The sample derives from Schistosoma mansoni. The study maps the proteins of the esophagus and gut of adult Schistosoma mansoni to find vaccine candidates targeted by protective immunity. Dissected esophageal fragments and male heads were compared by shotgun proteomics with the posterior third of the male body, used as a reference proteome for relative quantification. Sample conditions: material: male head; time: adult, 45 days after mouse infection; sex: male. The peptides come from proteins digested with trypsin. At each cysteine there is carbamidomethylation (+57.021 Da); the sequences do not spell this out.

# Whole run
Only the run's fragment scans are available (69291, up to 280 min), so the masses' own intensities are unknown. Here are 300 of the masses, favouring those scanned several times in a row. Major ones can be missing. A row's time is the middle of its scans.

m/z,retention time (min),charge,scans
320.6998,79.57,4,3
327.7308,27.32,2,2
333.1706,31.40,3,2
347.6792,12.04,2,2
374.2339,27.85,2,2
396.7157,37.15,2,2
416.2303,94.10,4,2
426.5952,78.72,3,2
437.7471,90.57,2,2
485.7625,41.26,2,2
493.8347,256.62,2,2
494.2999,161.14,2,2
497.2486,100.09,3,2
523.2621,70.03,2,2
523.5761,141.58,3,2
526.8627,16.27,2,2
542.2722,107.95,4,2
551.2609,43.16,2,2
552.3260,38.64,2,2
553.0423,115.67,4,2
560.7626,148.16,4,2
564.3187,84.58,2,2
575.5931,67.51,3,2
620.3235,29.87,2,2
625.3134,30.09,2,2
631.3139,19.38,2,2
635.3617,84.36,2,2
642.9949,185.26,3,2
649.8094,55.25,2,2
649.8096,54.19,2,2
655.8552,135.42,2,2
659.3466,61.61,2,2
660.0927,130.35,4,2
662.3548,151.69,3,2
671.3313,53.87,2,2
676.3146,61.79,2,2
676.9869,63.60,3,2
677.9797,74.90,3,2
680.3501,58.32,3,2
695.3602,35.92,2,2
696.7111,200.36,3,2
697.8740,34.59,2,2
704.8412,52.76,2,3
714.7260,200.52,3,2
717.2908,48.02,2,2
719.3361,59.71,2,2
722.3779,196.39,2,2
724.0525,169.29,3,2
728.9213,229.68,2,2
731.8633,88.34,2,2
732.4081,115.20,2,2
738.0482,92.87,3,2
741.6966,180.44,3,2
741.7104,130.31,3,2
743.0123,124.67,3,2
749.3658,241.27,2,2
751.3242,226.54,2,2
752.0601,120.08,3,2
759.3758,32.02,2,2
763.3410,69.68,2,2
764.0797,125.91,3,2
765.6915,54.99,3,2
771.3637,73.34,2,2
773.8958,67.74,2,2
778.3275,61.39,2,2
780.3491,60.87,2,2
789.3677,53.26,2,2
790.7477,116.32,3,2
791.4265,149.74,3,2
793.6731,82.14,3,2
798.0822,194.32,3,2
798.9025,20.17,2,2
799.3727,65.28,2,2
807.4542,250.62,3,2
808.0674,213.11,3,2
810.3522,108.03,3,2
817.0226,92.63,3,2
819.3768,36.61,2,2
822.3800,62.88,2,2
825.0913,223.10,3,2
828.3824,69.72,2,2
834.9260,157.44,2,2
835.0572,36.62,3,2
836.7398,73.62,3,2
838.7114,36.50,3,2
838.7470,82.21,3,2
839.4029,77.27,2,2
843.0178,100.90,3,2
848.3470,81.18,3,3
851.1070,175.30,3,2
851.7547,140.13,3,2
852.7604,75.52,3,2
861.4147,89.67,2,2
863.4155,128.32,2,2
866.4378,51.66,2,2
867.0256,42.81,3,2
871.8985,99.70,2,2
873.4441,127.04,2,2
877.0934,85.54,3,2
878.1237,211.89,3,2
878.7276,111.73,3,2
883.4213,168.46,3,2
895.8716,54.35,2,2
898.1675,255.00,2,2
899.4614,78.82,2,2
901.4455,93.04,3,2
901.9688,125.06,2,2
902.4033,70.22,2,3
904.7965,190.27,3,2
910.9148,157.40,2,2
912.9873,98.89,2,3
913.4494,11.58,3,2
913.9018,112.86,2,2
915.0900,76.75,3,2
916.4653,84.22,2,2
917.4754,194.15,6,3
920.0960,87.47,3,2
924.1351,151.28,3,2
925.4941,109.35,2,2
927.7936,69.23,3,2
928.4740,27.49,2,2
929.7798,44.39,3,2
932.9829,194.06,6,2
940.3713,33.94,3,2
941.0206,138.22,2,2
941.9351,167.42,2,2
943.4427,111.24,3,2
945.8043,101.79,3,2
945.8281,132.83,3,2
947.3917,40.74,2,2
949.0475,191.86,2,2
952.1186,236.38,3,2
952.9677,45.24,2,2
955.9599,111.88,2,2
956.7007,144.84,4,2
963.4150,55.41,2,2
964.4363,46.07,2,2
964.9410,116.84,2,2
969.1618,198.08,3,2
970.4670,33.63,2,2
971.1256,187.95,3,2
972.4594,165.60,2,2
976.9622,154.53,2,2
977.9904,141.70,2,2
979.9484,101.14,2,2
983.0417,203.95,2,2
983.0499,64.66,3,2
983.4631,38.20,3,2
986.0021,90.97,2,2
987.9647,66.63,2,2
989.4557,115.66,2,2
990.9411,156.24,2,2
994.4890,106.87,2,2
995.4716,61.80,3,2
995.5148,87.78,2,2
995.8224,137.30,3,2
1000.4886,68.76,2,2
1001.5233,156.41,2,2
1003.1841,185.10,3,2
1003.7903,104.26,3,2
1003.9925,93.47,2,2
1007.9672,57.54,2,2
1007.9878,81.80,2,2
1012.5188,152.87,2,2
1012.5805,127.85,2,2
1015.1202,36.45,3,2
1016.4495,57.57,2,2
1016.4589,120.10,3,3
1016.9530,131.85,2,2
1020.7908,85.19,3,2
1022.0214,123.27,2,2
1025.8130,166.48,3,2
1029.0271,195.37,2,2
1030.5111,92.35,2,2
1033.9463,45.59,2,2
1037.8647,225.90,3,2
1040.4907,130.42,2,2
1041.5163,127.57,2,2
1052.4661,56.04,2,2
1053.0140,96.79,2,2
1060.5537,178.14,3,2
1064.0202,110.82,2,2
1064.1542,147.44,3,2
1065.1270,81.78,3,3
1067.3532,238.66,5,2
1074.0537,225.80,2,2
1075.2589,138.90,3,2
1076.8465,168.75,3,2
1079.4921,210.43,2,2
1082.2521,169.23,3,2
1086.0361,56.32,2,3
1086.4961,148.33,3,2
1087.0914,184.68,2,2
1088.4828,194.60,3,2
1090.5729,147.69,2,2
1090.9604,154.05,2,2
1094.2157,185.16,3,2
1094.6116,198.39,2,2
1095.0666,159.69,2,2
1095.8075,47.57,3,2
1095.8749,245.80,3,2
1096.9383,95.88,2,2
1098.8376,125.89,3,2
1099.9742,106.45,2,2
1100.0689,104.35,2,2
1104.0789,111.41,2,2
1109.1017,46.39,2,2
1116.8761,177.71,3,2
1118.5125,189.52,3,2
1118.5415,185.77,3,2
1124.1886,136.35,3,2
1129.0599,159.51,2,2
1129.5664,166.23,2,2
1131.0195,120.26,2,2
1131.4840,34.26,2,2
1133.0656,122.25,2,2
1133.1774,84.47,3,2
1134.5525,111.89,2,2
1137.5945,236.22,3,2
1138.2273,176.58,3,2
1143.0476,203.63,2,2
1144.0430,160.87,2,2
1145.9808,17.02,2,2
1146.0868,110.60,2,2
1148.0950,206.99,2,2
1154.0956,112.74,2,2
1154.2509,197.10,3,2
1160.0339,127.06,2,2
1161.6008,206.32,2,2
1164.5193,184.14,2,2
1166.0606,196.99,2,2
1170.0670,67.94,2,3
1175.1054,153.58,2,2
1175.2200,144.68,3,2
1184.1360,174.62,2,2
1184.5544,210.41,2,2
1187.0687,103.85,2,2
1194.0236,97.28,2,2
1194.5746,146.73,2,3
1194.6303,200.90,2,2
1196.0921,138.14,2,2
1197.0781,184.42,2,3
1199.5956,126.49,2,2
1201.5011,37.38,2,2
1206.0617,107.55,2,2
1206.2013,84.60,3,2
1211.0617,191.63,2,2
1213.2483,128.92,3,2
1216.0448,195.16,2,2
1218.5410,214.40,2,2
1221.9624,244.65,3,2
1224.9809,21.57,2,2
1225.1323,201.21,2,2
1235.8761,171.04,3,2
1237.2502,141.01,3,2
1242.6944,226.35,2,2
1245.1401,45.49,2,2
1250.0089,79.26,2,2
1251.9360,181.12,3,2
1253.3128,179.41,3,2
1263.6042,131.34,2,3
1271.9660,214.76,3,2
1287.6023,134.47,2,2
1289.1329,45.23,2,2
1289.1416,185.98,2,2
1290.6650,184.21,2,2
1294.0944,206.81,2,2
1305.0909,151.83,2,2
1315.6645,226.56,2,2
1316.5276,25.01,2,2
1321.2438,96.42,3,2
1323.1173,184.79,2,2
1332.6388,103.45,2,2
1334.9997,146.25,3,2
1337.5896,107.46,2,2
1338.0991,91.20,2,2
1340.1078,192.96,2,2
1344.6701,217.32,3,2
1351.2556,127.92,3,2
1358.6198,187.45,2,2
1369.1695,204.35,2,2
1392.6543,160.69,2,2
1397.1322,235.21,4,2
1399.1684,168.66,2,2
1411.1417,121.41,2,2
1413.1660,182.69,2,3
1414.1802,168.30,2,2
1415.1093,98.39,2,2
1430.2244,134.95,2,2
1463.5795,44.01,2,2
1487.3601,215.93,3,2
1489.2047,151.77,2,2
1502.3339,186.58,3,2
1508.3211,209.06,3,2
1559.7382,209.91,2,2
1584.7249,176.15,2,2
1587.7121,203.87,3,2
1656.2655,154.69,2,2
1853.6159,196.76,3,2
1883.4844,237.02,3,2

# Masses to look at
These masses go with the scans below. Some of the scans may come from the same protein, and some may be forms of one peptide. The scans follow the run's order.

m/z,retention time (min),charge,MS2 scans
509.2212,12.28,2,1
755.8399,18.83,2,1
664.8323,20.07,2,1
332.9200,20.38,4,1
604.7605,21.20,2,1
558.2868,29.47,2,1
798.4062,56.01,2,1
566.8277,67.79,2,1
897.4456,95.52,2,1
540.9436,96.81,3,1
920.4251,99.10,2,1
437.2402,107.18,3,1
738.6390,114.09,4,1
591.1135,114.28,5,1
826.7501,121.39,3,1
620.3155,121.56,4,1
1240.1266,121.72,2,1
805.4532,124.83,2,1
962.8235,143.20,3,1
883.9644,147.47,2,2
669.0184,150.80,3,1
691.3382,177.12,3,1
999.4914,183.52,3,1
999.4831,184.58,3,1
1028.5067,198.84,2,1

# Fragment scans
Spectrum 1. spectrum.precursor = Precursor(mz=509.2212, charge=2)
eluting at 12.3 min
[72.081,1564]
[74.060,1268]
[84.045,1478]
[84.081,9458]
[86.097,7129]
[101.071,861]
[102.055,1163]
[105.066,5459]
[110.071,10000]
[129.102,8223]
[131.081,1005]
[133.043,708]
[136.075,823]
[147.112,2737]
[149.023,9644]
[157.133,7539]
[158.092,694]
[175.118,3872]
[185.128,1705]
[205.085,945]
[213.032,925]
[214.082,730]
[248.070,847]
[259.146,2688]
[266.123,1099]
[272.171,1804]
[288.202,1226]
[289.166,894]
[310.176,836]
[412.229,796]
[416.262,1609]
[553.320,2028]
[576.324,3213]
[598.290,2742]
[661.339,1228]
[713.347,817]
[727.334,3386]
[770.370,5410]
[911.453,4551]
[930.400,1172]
Peptide: SCGCHQLR
P(correct): 0.99
Peak identities: 110.071 Imm-H; 86.097 Imm-L/I; 770.370 y6; 175.118 y1; 553.320 y4; 416.262 y3; 84.045 Imm-Q-NH3; 288.202 y2; 930.400 y7; 101.071 Imm-Q; 248.070 b2; 713.347 y5; 133.043 Imm-C(cam); 158.092 y1-NH3

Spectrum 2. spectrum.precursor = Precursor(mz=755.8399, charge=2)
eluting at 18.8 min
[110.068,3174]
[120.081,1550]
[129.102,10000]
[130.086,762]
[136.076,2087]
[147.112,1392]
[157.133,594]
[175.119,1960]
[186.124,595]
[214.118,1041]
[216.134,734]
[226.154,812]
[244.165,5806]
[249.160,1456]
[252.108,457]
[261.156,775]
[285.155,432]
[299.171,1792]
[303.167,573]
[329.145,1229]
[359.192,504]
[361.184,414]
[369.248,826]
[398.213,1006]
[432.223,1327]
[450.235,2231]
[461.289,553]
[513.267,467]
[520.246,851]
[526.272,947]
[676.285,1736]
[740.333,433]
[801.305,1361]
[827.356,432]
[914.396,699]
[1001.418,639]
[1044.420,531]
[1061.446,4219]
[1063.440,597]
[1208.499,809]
Peptide: SSKFPYCDGAHNK
P(correct): 0.99
Peak identities: 129.102 y1-H2O; 1061.446 y9; 450.235 b4; 136.076 Imm-Y; 120.081 Imm-F; 147.112 y1; 432.223 b4-H2O; 398.213 y3; 526.272 y5; 1208.499 y10; 261.156 y2; 130.086 y1-NH3; 303.167 b3; 1044.420 y9-NH3; 285.155 b3-H2O

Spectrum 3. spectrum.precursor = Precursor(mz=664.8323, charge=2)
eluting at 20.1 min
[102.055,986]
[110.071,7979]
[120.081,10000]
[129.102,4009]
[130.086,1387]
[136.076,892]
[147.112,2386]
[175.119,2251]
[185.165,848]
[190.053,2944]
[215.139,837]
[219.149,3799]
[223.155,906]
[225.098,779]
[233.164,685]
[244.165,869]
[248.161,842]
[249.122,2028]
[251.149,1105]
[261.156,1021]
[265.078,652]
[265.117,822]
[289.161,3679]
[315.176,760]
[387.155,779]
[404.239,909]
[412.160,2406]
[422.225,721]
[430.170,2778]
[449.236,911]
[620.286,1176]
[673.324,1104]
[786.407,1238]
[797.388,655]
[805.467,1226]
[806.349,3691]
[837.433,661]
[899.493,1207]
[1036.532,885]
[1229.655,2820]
Peptide: EYHLLSHSTNK
P(correct): 0.99
Peak identities: 110.071 Imm-H; 129.102 y1-H2O; 430.170 b3; 412.160 b3-H2O; 147.112 y1; 130.086 y1-NH3; 786.407 y7; 899.493 y8; 673.324 y6; 261.156 y2; 102.055 a1; 449.236 y4; 136.076 Imm-Y; 265.117 a2

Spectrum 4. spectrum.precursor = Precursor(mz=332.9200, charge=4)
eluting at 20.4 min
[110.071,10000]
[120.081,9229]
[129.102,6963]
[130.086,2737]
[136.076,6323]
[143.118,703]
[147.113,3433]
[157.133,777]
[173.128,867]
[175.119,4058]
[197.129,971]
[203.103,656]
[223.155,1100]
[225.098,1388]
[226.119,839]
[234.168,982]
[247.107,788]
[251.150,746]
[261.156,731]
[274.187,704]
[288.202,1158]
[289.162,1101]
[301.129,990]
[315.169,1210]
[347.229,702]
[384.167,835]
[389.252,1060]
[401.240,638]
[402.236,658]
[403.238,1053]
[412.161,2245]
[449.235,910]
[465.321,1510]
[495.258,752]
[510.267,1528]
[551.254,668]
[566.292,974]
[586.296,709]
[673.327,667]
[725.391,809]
Same neutral mass as scan 3, in a different charge state and at about the same time. Shared peaks include that scan's y1, y2, y4 and y6.
Peptide: EYHLLSHSTNK
P(correct): 0.99
Peak identities: 110.071 Imm-H; 129.102 y1-H2O; 136.076 Imm-Y; 147.113 y1; 130.086 y1-NH3; 412.161 b3-H2O; 510.267 y9-NH3 2+; 449.235 y4; 261.156 y2; 586.296 y5; 673.327 y6

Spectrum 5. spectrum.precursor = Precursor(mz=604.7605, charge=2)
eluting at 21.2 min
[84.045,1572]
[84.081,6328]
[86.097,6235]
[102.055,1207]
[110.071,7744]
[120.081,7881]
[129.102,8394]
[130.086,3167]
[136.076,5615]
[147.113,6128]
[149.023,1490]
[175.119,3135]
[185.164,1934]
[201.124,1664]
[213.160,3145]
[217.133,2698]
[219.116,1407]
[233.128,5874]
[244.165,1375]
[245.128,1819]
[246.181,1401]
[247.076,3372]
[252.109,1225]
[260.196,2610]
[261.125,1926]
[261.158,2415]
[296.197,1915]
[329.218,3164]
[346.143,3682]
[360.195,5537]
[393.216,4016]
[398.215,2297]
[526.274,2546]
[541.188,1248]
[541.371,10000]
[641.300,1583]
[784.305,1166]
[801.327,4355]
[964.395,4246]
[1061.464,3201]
Against scan 2, this peptide measures about 302.16 Da lighter. Shared peaks include scan 2's y1, y2, y3 and y5.
Peptide: FPYCDGAHNK
P(correct): 0.99
Peak identities: 129.102 y1-H2O; 120.081 Imm-F; 110.071 Imm-H; 84.081 Imm-K-NH3; 147.113 y1; 233.128 int. PY-CO; 136.076 Imm-Y; 801.327 y7; 964.395 y8; 130.086 y1-NH3; 217.133 a2; 526.274 y5; 261.158 y2; 398.215 y3; 261.125 int. PY; 245.128 b2; 641.300 y6; 252.109 int. HN; 784.305 y7-NH3

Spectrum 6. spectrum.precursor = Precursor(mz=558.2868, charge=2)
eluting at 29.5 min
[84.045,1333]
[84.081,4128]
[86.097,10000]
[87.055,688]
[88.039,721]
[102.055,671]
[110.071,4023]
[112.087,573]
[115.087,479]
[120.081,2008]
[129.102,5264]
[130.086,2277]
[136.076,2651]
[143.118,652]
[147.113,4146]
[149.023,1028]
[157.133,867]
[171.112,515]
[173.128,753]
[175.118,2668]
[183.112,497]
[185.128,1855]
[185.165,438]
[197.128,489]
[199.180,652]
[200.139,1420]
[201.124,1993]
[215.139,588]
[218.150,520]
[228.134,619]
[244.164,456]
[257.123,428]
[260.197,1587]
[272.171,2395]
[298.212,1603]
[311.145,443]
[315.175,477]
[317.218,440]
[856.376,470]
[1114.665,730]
Peptide: TAYRFCGLK
P(correct): 0.90
Peak identities: 86.097 Imm-L/I; 129.102 y1-H2O; 147.113 y1; 84.081 Imm-K-NH3; 136.076 Imm-Y; 130.086 y1-NH3; 120.081 Imm-F; 260.197 y2; 112.087 Imm-R-NH3; 856.376 b7; 317.218 y3

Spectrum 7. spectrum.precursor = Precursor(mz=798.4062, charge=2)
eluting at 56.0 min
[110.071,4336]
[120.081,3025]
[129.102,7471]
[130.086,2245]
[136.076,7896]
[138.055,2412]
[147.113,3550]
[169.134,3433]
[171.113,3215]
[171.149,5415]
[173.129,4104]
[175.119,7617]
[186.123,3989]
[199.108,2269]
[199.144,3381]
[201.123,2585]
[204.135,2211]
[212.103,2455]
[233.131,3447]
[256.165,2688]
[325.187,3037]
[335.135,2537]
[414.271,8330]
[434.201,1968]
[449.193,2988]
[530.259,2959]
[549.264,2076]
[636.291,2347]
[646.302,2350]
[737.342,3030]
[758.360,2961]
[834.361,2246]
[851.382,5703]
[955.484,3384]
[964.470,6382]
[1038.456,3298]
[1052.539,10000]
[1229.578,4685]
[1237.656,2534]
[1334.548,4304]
Peptide: VVGYNVINTSNNSSK
P(correct): 0.99
Peak identities: 136.076 Imm-Y; 129.102 y1-H2O; 964.470 y9; 851.382 y8; 171.149 a2; 147.113 y1; 199.144 b2; 737.342 y7; 256.165 b3; 335.135 int. GYN; 636.291 y6; 834.361 y8-NH3; 130.086 y1-NH3; 549.264 y5; 434.201 int. VGYN

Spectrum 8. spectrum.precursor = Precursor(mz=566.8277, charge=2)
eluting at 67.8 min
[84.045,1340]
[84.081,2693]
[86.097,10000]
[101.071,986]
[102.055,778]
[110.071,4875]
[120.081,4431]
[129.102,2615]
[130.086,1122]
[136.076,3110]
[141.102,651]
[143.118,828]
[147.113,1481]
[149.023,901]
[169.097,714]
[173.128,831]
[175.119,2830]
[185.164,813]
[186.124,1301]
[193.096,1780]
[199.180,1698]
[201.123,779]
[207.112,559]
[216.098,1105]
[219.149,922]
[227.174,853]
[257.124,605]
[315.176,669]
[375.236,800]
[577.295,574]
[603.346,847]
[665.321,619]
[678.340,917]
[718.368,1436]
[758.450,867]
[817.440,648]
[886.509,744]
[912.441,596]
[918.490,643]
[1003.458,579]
Peptide: VFQGNVTVLR
P(correct): 0.90
Peak identities: 86.097 Imm-L/I; 120.081 Imm-F; 175.119 y1; 84.045 Imm-Q-NH3; 101.071 Imm-Q; 219.149 a2; 758.450 y7; 886.509 y8
Looks chimeric with: TNTVDLDSLR, 2+, precursor 567.29. Ions: 216.098 b2; 375.236 y3; 603.346 y5; 718.368 y6; 817.440 y7; 918.490 y8

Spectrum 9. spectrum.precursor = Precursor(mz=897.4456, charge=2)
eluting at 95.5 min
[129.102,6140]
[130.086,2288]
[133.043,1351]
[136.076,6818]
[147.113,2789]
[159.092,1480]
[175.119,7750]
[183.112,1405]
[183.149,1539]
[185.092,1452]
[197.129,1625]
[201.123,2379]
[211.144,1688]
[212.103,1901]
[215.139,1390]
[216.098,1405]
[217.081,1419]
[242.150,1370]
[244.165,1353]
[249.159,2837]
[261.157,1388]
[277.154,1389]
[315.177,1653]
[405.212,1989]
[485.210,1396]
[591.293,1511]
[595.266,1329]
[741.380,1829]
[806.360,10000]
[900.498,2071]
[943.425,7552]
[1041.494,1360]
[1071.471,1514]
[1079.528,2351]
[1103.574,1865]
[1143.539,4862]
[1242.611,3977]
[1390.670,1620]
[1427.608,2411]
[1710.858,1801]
Peptide: YLQFVTVHPNPCYR
P(correct): 0.99
Peak identities: 806.360 y6; 175.119 y1; 943.425 y7; 136.076 Imm-Y; 1143.539 y9; 1242.611 y10; 249.159 a2; 201.123 int. VT; 405.212 b3; 212.103 int. PN; 183.112 int. VT-H2O; 277.154 b2; 242.150 int. LQ; 133.043 Imm-C(cam); 595.266 y4

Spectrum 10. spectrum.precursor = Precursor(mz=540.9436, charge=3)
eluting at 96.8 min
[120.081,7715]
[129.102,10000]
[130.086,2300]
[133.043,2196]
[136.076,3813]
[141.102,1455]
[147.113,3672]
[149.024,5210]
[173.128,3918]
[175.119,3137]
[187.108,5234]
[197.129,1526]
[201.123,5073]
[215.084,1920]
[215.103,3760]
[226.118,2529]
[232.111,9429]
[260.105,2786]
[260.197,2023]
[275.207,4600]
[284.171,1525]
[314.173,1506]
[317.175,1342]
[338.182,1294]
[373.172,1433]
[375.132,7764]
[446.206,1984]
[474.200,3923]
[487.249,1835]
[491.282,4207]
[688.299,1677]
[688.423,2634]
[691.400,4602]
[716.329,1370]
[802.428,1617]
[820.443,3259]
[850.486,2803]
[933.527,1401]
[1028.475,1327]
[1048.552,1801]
Peptide: CVDVVDIESITDKK
P(correct): 0.99
Peak identities: 129.102 y1-H2O; 232.111 a2; 375.132 b3; 187.108 y3-NH3 2+; 201.123 int. SI; 691.400 y6; 275.207 y2; 491.282 y4; 474.200 b4; 173.128 int. SI-CO; 215.103 int. VD; 147.113 y1; 820.443 y7; 260.105 b2; 130.086 y1-NH3; 133.043 a1; 446.206 a4; 1048.552 y9; 688.299 b6; 802.428 y7-H2O; 314.173 int. VDV; 933.527 y8

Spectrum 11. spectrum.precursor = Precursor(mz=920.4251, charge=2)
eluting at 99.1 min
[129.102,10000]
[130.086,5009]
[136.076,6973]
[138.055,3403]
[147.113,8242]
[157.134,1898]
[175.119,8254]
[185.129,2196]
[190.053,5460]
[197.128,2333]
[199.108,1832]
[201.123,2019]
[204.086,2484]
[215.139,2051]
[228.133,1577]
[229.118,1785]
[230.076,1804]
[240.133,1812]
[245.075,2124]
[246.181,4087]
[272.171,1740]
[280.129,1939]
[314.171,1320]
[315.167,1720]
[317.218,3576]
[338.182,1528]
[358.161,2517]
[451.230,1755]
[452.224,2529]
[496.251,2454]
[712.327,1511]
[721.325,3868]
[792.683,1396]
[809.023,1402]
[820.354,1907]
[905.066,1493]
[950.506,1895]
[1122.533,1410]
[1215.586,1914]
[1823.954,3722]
Peptide: (ac)-M(ox)NDNNDKYLDEIAVK
P(correct): 0.90
Peak identities: 129.102 y1-H2O; 147.113 y1; 136.076 Imm-Y; 190.053 b1; 130.086 y1-NH3; 246.181 y2; 317.218 y3; 358.161 int. LDE; 314.171 int. EIA

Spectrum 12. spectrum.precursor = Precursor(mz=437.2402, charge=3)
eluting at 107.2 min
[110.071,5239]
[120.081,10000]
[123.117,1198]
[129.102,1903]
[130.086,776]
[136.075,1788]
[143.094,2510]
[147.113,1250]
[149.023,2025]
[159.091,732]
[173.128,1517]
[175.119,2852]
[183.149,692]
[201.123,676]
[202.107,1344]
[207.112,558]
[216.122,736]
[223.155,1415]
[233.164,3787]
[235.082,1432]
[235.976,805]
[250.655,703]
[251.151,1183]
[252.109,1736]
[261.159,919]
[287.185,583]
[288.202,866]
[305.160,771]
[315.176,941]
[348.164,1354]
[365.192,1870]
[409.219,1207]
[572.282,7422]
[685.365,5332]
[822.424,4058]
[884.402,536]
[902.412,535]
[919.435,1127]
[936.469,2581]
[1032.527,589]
Peptide: IFLNHIYSFR
P(correct): 0.99
Peak identities: 120.081 Imm-F; 572.282 y4; 685.365 y5; 110.071 Imm-H; 822.424 y6; 233.164 a2; 175.119 y1; 936.469 y7; 365.192 int. LNH; 136.075 Imm-Y; 252.109 int. NH; 223.155 int. HI-CO; 409.219 y3; 251.151 int. HI; 919.435 y7-NH3; 261.159 b2; 305.160 y2-NH3; 1032.527 y8-NH3

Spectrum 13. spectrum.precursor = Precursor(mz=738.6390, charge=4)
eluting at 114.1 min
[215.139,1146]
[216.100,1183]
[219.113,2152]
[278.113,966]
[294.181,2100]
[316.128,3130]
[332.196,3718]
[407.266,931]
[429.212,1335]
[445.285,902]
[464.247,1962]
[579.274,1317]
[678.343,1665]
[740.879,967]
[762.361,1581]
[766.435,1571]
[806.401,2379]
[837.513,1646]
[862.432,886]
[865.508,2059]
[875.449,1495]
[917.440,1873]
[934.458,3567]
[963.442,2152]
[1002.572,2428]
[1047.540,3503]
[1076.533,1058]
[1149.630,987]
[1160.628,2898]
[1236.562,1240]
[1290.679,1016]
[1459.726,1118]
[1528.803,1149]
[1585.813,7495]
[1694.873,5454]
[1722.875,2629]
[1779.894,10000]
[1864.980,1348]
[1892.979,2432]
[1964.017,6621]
Peptide: RPVWINVHFHGNAGHGLALIENTAAEK
P(correct): 0.90
Peak identities: 1779.894 b16; 1585.813 b14; 1964.017 b18; 1694.873 a15; 1722.875 b15; 1892.979 b17; 1002.572 b8; 865.508 b7; 837.513 a7; 762.361 y7; 766.435 b6; 875.449 y8; 1864.980 a17; 216.100 int. NT; 1528.803 b13; 1149.630 b9

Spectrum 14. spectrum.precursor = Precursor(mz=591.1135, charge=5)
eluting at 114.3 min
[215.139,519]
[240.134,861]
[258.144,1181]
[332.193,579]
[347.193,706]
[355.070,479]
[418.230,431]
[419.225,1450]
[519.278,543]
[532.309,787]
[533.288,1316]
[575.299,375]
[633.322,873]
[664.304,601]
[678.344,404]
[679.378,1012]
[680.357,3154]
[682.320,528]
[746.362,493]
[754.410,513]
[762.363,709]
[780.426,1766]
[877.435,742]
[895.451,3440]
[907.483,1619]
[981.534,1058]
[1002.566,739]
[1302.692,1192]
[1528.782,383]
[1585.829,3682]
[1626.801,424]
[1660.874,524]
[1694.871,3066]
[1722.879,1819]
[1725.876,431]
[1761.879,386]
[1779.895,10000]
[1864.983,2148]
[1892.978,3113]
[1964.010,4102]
The same neutral mass as scan 13, at another charge and at about the same time. Shared peaks include that scan's b8, b13, b14, b15, b16, b17, b18 and y7.
Peptide: RPVWINVHFHGNAGHGLALIENTAAEK
P(correct): 0.90
Peak identities: 1779.895 b16; 1964.010 b18; 1585.829 b14; 1892.978 b17; 1694.871 a15; 1864.983 a17; 1722.879 b15; 258.144 y2-H2O; 633.322 y6; 1002.566 b8; 762.363 y7; 347.193 y3; 519.278 y5; 418.230 y4; 1761.879 b16-H2O; 1528.782 b13

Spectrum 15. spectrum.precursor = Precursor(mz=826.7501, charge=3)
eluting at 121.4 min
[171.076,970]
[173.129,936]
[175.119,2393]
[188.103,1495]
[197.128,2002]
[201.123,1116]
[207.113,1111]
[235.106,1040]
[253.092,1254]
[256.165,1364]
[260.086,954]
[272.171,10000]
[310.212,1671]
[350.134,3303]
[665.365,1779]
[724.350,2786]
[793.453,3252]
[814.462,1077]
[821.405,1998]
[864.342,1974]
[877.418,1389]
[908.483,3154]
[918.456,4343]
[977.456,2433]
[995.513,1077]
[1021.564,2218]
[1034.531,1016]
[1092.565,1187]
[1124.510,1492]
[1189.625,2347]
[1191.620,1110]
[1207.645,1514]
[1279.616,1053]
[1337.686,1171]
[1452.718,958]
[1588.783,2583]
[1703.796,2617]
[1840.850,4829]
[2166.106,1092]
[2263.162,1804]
Peptide: NTPVLLHDHDEWLDKTEFLR
P(correct): 0.99
Peak identities: 1840.850 y14; 793.453 y6; 908.483 y7; 1703.796 y13; 1588.783 y12; 175.119 y1; 1189.625 y9-H2O; 1021.564 y8; 2263.162 y18; 665.365 y5; 310.212 int. PVL; 1207.645 y9; 188.103 a2; 2166.106 y17

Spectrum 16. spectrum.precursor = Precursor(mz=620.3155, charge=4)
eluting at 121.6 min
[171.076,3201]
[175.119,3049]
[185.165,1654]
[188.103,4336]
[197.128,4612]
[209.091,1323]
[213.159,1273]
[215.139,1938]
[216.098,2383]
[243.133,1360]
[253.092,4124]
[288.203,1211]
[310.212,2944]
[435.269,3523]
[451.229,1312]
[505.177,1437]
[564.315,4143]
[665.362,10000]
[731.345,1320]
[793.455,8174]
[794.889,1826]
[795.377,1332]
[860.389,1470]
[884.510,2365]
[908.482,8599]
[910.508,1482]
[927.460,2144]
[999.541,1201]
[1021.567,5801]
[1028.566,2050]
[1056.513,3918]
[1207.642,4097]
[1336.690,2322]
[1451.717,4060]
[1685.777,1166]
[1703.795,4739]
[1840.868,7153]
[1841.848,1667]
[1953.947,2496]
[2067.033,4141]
Same neutral mass as scan 15, in a different charge state and at about the same time. The peaks in common include scan 15's y1, y5, y6, y7, y8, y9, y13 and y14.
Peptide: NTPVLLHDHDEWLDKTEFLR
P(correct): 0.99
Peak identities: 665.362 y5; 908.482 y7; 793.455 y6; 1840.868 y14; 1021.567 y8; 1703.795 y13; 197.128 int. PV; 188.103 a2; 564.315 y4; 2067.033 y16; 253.092 int. HD; 1207.642 y9; 1451.717 y11; 435.269 y3; 175.119 y1; 310.212 int. PVL; 1953.947 y15; 216.098 b2; 1336.690 y10; 794.889 y12 2+; 185.165 int. VL-CO; 505.177 int. HDHD; 213.159 int. VL; 288.203 y2; 1685.777 b14

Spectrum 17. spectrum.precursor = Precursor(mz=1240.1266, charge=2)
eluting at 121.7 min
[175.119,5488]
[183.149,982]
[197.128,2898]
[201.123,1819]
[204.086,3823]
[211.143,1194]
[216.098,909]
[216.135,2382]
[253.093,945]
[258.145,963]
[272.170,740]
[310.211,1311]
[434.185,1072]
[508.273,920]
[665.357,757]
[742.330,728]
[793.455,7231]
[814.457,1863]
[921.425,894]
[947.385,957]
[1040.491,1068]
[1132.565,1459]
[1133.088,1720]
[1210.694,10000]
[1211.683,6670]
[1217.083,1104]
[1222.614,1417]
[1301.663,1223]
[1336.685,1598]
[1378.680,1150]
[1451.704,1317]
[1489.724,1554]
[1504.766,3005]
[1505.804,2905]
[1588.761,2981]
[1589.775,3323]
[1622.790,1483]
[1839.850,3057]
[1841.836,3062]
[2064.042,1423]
Peptide: NTPVLLHDHDEWLDKTEFLR isolated at M+1
P(correct): 0.90
Peak identities: 793.455 y6; 175.119 y1; 1589.775 y12 isotope; 1588.761 y12; 1336.685 y10; 1451.704 y11; 310.211 int. PVL; 508.273 b5-NH3; 216.098 b2; 665.357 y5

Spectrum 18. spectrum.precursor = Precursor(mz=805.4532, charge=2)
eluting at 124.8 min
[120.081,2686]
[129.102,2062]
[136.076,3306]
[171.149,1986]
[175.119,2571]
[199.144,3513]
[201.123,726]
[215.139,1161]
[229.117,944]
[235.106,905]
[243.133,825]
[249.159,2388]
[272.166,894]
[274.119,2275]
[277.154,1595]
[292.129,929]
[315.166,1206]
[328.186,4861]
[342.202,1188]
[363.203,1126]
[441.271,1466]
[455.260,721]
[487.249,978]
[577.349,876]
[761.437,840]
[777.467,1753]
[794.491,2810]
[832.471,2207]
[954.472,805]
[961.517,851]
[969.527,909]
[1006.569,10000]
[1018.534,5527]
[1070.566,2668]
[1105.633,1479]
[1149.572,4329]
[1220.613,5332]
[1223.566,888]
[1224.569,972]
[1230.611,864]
Peptide: VVEIVPDNPIVIM(ox)R
P(correct): 0.90
Peak identities: 1006.569 y9-CH4SO; 328.186 b3; 199.144 b2; 794.491 y7-CH4SO; 1070.566 y9; 175.119 y1; 171.149 a2; 1105.633 y10-CH4SO; 441.271 b4; 342.202 int. VEI
Looks chimeric with: FSGVAMGEACTIVLR, 2+, precursor 805.90. Ions: 235.106 b2; 292.129 b3; 761.437 y6; 832.471 y7; 961.517 y8; 1018.534 y9; 1149.572 y10; 1220.613 y11

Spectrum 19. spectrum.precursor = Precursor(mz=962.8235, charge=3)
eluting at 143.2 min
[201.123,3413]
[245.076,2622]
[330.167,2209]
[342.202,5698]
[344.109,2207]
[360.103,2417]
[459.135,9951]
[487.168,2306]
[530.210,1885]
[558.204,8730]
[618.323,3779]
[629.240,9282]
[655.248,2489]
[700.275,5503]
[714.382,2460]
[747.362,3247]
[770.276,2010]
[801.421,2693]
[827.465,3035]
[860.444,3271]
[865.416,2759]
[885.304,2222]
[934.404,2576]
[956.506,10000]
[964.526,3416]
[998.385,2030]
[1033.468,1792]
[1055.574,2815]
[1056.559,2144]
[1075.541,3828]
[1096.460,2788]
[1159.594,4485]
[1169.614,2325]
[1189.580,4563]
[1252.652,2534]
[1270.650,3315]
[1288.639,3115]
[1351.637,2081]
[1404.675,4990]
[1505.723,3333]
Peptide: SLPLPQNDTLLHQSIYDSVNSSISEK isolated at M+1
P(correct): 0.25
Alternatives: GKPSEIYSDNGSNFVGAISELRKYVR (prob. 0.20)
Peak identities (first sequence): 1189.580 y21 2+; 201.123 b2; 747.362 y7-NH3

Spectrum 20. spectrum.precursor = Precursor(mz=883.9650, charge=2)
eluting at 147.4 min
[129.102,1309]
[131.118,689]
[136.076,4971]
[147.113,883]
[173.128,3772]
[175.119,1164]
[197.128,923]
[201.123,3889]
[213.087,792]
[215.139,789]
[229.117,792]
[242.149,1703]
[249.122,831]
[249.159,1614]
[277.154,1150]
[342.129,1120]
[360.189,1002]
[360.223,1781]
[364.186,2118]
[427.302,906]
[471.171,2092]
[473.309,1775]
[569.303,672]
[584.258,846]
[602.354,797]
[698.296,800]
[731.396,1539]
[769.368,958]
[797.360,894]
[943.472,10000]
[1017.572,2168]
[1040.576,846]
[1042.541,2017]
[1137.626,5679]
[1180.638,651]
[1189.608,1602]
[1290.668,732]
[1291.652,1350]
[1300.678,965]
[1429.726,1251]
Peptide: TVYLTFVPDEELGGVK
P(correct): 0.99
Peak identities: 943.472 y9; 136.076 Imm-Y; 201.123 b2; 173.128 a2; 364.186 b3; 471.171 int. PDEE; 1042.541 y10; 360.223 y4; 473.309 y5; 249.159 int. YL-CO; 1189.608 y11; 731.396 y7; 129.102 y1-H2O; 277.154 int. YL; 342.129 int. PDE; 197.128 int. VP; 147.113 y1; 584.258 int. PDEEL; 249.122 int. TF; 602.354 y6; 213.087 int. PD; 215.139 int. LT; 1290.668 y12

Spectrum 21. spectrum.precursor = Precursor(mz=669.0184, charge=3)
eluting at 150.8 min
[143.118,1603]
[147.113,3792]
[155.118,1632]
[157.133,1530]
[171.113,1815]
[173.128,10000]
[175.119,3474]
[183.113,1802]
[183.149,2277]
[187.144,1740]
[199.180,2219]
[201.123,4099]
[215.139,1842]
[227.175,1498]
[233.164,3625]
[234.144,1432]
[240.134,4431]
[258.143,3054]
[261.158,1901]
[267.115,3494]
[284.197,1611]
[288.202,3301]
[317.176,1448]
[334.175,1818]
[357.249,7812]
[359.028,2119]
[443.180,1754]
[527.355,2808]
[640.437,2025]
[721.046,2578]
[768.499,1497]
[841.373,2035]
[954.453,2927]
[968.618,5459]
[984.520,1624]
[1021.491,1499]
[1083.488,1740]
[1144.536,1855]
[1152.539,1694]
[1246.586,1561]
Peptide: SLYGLLLTCSALDNHLSK
P(correct): 0.90
Peak identities: 173.128 a2; 201.123 b2; 147.113 y1; 1144.536 y10; 334.175 int. LYG; 183.113 b2-H2O; 284.197 int. GLL; 234.144 y2
Looks chimeric with: LSGLSIQIGLPIK, 2+, precursor 669.92. Ions: 258.143 b3; 357.249 y3; 527.355 y5; 640.437 y6; 768.499 y7; 968.618 y9

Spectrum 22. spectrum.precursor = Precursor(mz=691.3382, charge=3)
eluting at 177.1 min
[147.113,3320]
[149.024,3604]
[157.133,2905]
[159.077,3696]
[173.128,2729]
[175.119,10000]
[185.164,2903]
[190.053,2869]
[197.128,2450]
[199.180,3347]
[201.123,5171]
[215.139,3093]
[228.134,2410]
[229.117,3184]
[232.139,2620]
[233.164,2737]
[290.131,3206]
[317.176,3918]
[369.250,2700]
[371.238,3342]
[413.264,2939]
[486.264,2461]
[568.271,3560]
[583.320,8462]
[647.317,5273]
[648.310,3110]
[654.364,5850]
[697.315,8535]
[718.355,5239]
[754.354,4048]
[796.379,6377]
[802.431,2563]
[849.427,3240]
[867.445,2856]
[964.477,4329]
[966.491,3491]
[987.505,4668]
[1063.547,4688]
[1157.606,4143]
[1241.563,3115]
Peptide: (ac)-M(ox)NVLHTIVCDIAPDM(ox)LR
P(correct): 0.99
Peak identities: 175.119 y1; 583.320 y5-CH4SO; 647.317 y5; 718.355 y6; 754.354 b6; 371.238 y3-CH4SO; 849.427 b7-H2O; 1241.563 b10; 190.053 b1; 867.445 b7; 486.264 y4-CH4SO

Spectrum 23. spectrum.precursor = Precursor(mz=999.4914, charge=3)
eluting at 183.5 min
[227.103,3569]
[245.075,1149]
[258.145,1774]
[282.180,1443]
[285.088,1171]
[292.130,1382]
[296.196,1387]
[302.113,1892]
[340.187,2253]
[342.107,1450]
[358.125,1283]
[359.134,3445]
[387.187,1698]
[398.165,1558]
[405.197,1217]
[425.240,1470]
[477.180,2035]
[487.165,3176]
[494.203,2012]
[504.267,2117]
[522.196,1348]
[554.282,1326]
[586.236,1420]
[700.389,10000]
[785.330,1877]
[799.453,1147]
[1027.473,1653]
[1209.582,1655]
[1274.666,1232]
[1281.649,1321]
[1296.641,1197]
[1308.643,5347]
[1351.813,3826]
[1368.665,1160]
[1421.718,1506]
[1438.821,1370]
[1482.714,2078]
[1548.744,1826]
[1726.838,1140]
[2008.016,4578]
Peptide: WDGYQPELPAIMLNSHMDVVPVVEEK
P(correct): 0.90
Peak identities: 700.389 y6; 2008.016 y18; 227.103 int. PE; 359.134 b3; 340.187 int. PEL; 504.267 y4; 1482.714 y13; 494.203 a4; 302.113 b2; 258.145 y2-H2O; 387.187 y3-H2O; 425.240 int. PVVE; 282.180 int. LPA; 296.196 int. VVP; 292.130 int. YQ; 522.196 b4; 554.282 int. PVVEE; 1281.649 y11; 405.197 y3; 1296.641 b23 2+; 1368.665 y12; 799.453 y7; 1726.838 y15

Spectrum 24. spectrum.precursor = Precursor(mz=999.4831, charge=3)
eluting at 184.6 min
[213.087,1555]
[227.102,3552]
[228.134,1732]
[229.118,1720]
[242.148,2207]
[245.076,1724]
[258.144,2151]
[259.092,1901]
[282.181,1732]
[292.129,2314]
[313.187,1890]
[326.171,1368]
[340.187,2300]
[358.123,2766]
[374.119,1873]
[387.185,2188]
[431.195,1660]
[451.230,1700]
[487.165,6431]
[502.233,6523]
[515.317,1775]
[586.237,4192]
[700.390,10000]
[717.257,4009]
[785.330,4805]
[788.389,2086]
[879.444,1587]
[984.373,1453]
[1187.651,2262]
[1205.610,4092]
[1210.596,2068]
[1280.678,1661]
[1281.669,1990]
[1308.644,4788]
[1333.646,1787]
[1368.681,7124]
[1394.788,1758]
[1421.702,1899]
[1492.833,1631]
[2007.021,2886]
Same precursor as scan 23. The peaks in common include scan 23's y6, y11 and y12.
Peptide: WDGYQPELPAIMLNSHMDVVPVVEEK
P(correct): 0.60
Peak identities: 700.390 y6; 1368.681 y12; 340.187 int. PEL; 387.185 y3-H2O; 258.144 y2-H2O; 1281.669 y11; 282.181 int. LPA

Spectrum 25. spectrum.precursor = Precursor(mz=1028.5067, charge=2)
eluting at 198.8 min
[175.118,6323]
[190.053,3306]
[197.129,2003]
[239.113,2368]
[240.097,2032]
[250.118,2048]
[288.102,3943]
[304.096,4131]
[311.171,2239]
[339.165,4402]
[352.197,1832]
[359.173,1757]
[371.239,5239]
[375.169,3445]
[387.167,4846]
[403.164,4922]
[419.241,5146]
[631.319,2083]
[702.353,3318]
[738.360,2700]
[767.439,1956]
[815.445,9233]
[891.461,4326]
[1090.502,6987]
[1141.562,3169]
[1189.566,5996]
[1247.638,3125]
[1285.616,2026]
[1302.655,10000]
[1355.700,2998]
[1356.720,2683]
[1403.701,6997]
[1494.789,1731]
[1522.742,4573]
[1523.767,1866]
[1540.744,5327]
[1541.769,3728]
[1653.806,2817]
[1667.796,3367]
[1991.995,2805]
Relative to scan 22, this peptide measures about 15.99 Da lighter. Shared peaks include that scan's b1 and y1. Shifted by that mass: scan 22's y5 to 631.319, y6 to 702.353.
Peptide: (ac)-M(ox)NVLHTIVCDIAPDMLR
P(correct): 0.99
Peak identities: 1302.655 y11; 815.445 y7; 1403.701 y12; 1090.502 y9; 175.118 y1; 1189.566 y10; 1540.744 y13; 419.241 y3; 403.164 b3; 1522.742 b13; 339.165 b3-CH4SO; 304.096 b2; 375.169 a3; 702.353 y6; 190.053 b1; 239.113 int. HT; 631.319 y5; 240.097 b2-CH4SO; 1285.616 y11-NH3; 352.197 int. LHT

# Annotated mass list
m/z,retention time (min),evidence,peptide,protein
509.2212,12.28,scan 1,SCGCHQLR,N-acyl-aliphatic-L-amino acid amidohydrolase (C4Q2I8)
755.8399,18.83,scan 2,SSKFPYCDGAHNK,CDGSH iron-sulfur domain-containing protein 2 homologue (Q15ES6)
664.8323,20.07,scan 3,EYHLLSHSTNK,N-acyl-aliphatic-L-amino acid amidohydrolase (C4Q2I8)
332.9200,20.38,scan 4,EYHLLSHSTNK,N-acyl-aliphatic-L-amino acid amidohydrolase (C4Q2I8)
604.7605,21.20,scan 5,FPYCDGAHNK,CDGSH iron-sulfur domain-containing protein 2 homologue (Q15ES6)
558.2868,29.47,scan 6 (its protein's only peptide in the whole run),TAYRFCGLK,Multiple inositol polyphosphate phosphatase 1 (A0A3Q0KTU0) (rests on one peptide)
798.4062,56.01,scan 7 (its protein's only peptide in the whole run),VVGYNVINTSNNSSK,Putative multiple pdz domain protein (A0A3Q0KQL5) (rests on one peptide)
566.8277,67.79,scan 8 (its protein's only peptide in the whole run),VFQGNVTVLR,Large ribosomal subunit protein bL21m (A0A5K4FF22) (rests on one peptide)
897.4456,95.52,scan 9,YLQFVTVHPNPCYR,N-acyl-aliphatic-L-amino acid amidohydrolase (C4Q2I8)
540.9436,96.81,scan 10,CVDVVDIESITDKK,CDGSH iron-sulfur domain-containing protein 2 homologue (Q15ES6)
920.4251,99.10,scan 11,(ac)-M(ox)NDNNDKYLDEIAVK,N-acyl-aliphatic-L-amino acid amidohydrolase (C4Q2I8)
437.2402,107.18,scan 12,IFLNHIYSFR,N-acyl-aliphatic-L-amino acid amidohydrolase (C4Q2I8)
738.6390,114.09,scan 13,RPVWINVHFHGNAGHGLALIENTAAEK,N-acyl-aliphatic-L-amino acid amidohydrolase (C4Q2I8)
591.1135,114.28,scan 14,RPVWINVHFHGNAGHGLALIENTAAEK,N-acyl-aliphatic-L-amino acid amidohydrolase (C4Q2I8)
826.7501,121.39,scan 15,NTPVLLHDHDEWLDKTEFLR,N-acyl-aliphatic-L-amino acid amidohydrolase (C4Q2I8)
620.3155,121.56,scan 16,NTPVLLHDHDEWLDKTEFLR,N-acyl-aliphatic-L-amino acid amidohydrolase (C4Q2I8)
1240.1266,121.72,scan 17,NTPVLLHDHDEWLDKTEFLR isolated at M+1,N-acyl-aliphatic-L-amino acid amidohydrolase (C4Q2I8)
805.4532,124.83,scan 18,VVEIVPDNPIVIM(ox)R,N-acyl-aliphatic-L-amino acid amidohydrolase (C4Q2I8)
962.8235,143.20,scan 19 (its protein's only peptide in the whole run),SLPLPQNDTLLHQSIYDSVNSSISEK isolated at M+1 (only a guess),"Large ribosomal subunit protein bL21m (A0A5K4FF22), if the peptide is right (rests on one peptide)"
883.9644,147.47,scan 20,TVYLTFVPDEELGGVK,N-acyl-aliphatic-L-amino acid amidohydrolase (C4Q2I8)
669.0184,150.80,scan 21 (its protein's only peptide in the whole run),SLYGLLLTCSALDNHLSK,ER membrane protein complex subunit 2 (A0A3Q0KTC8) (rests on one peptide)
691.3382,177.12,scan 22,(ac)-M(ox)NVLHTIVCDIAPDM(ox)LR,CDGSH iron-sulfur domain-containing protein 2 homologue (Q15ES6)
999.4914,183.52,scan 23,WDGYQPELPAIMLNSHMDVVPVVEEK,N-acyl-aliphatic-L-amino acid amidohydrolase (C4Q2I8)
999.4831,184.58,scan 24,WDGYQPELPAIMLNSHMDVVPVVEEK (uncertain),"N-acyl-aliphatic-L-amino acid amidohydrolase (C4Q2I8), if the peptide is right"
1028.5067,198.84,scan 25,(ac)-M(ox)NVLHTIVCDIAPDMLR,CDGSH iron-sulfur domain-containing protein 2 homologue (Q15ES6)

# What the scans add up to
- Scans 1, 3, 4, 9, 11, 12, 13, 14, 15, 16, 17, 18, 20 and 23: 10 peptides of N-acyl-aliphatic-L-amino acid amidohydrolase (C4Q2I8). These scans cover residues 1-15, 20-33, 52-91, 131-138, 140-155, 205-231, 234-243, 371-381 and 394-413 of its 429 residues. Scan 24 may belong here too.
- Scans 2, 5, 10, 22 and 25: 4 peptides of CDGSH iron-sulfur domain-containing protein 2 homologue (Q15ES6). These scans cover residues 1-17, 79-92 and 100-112 of its 132 residues.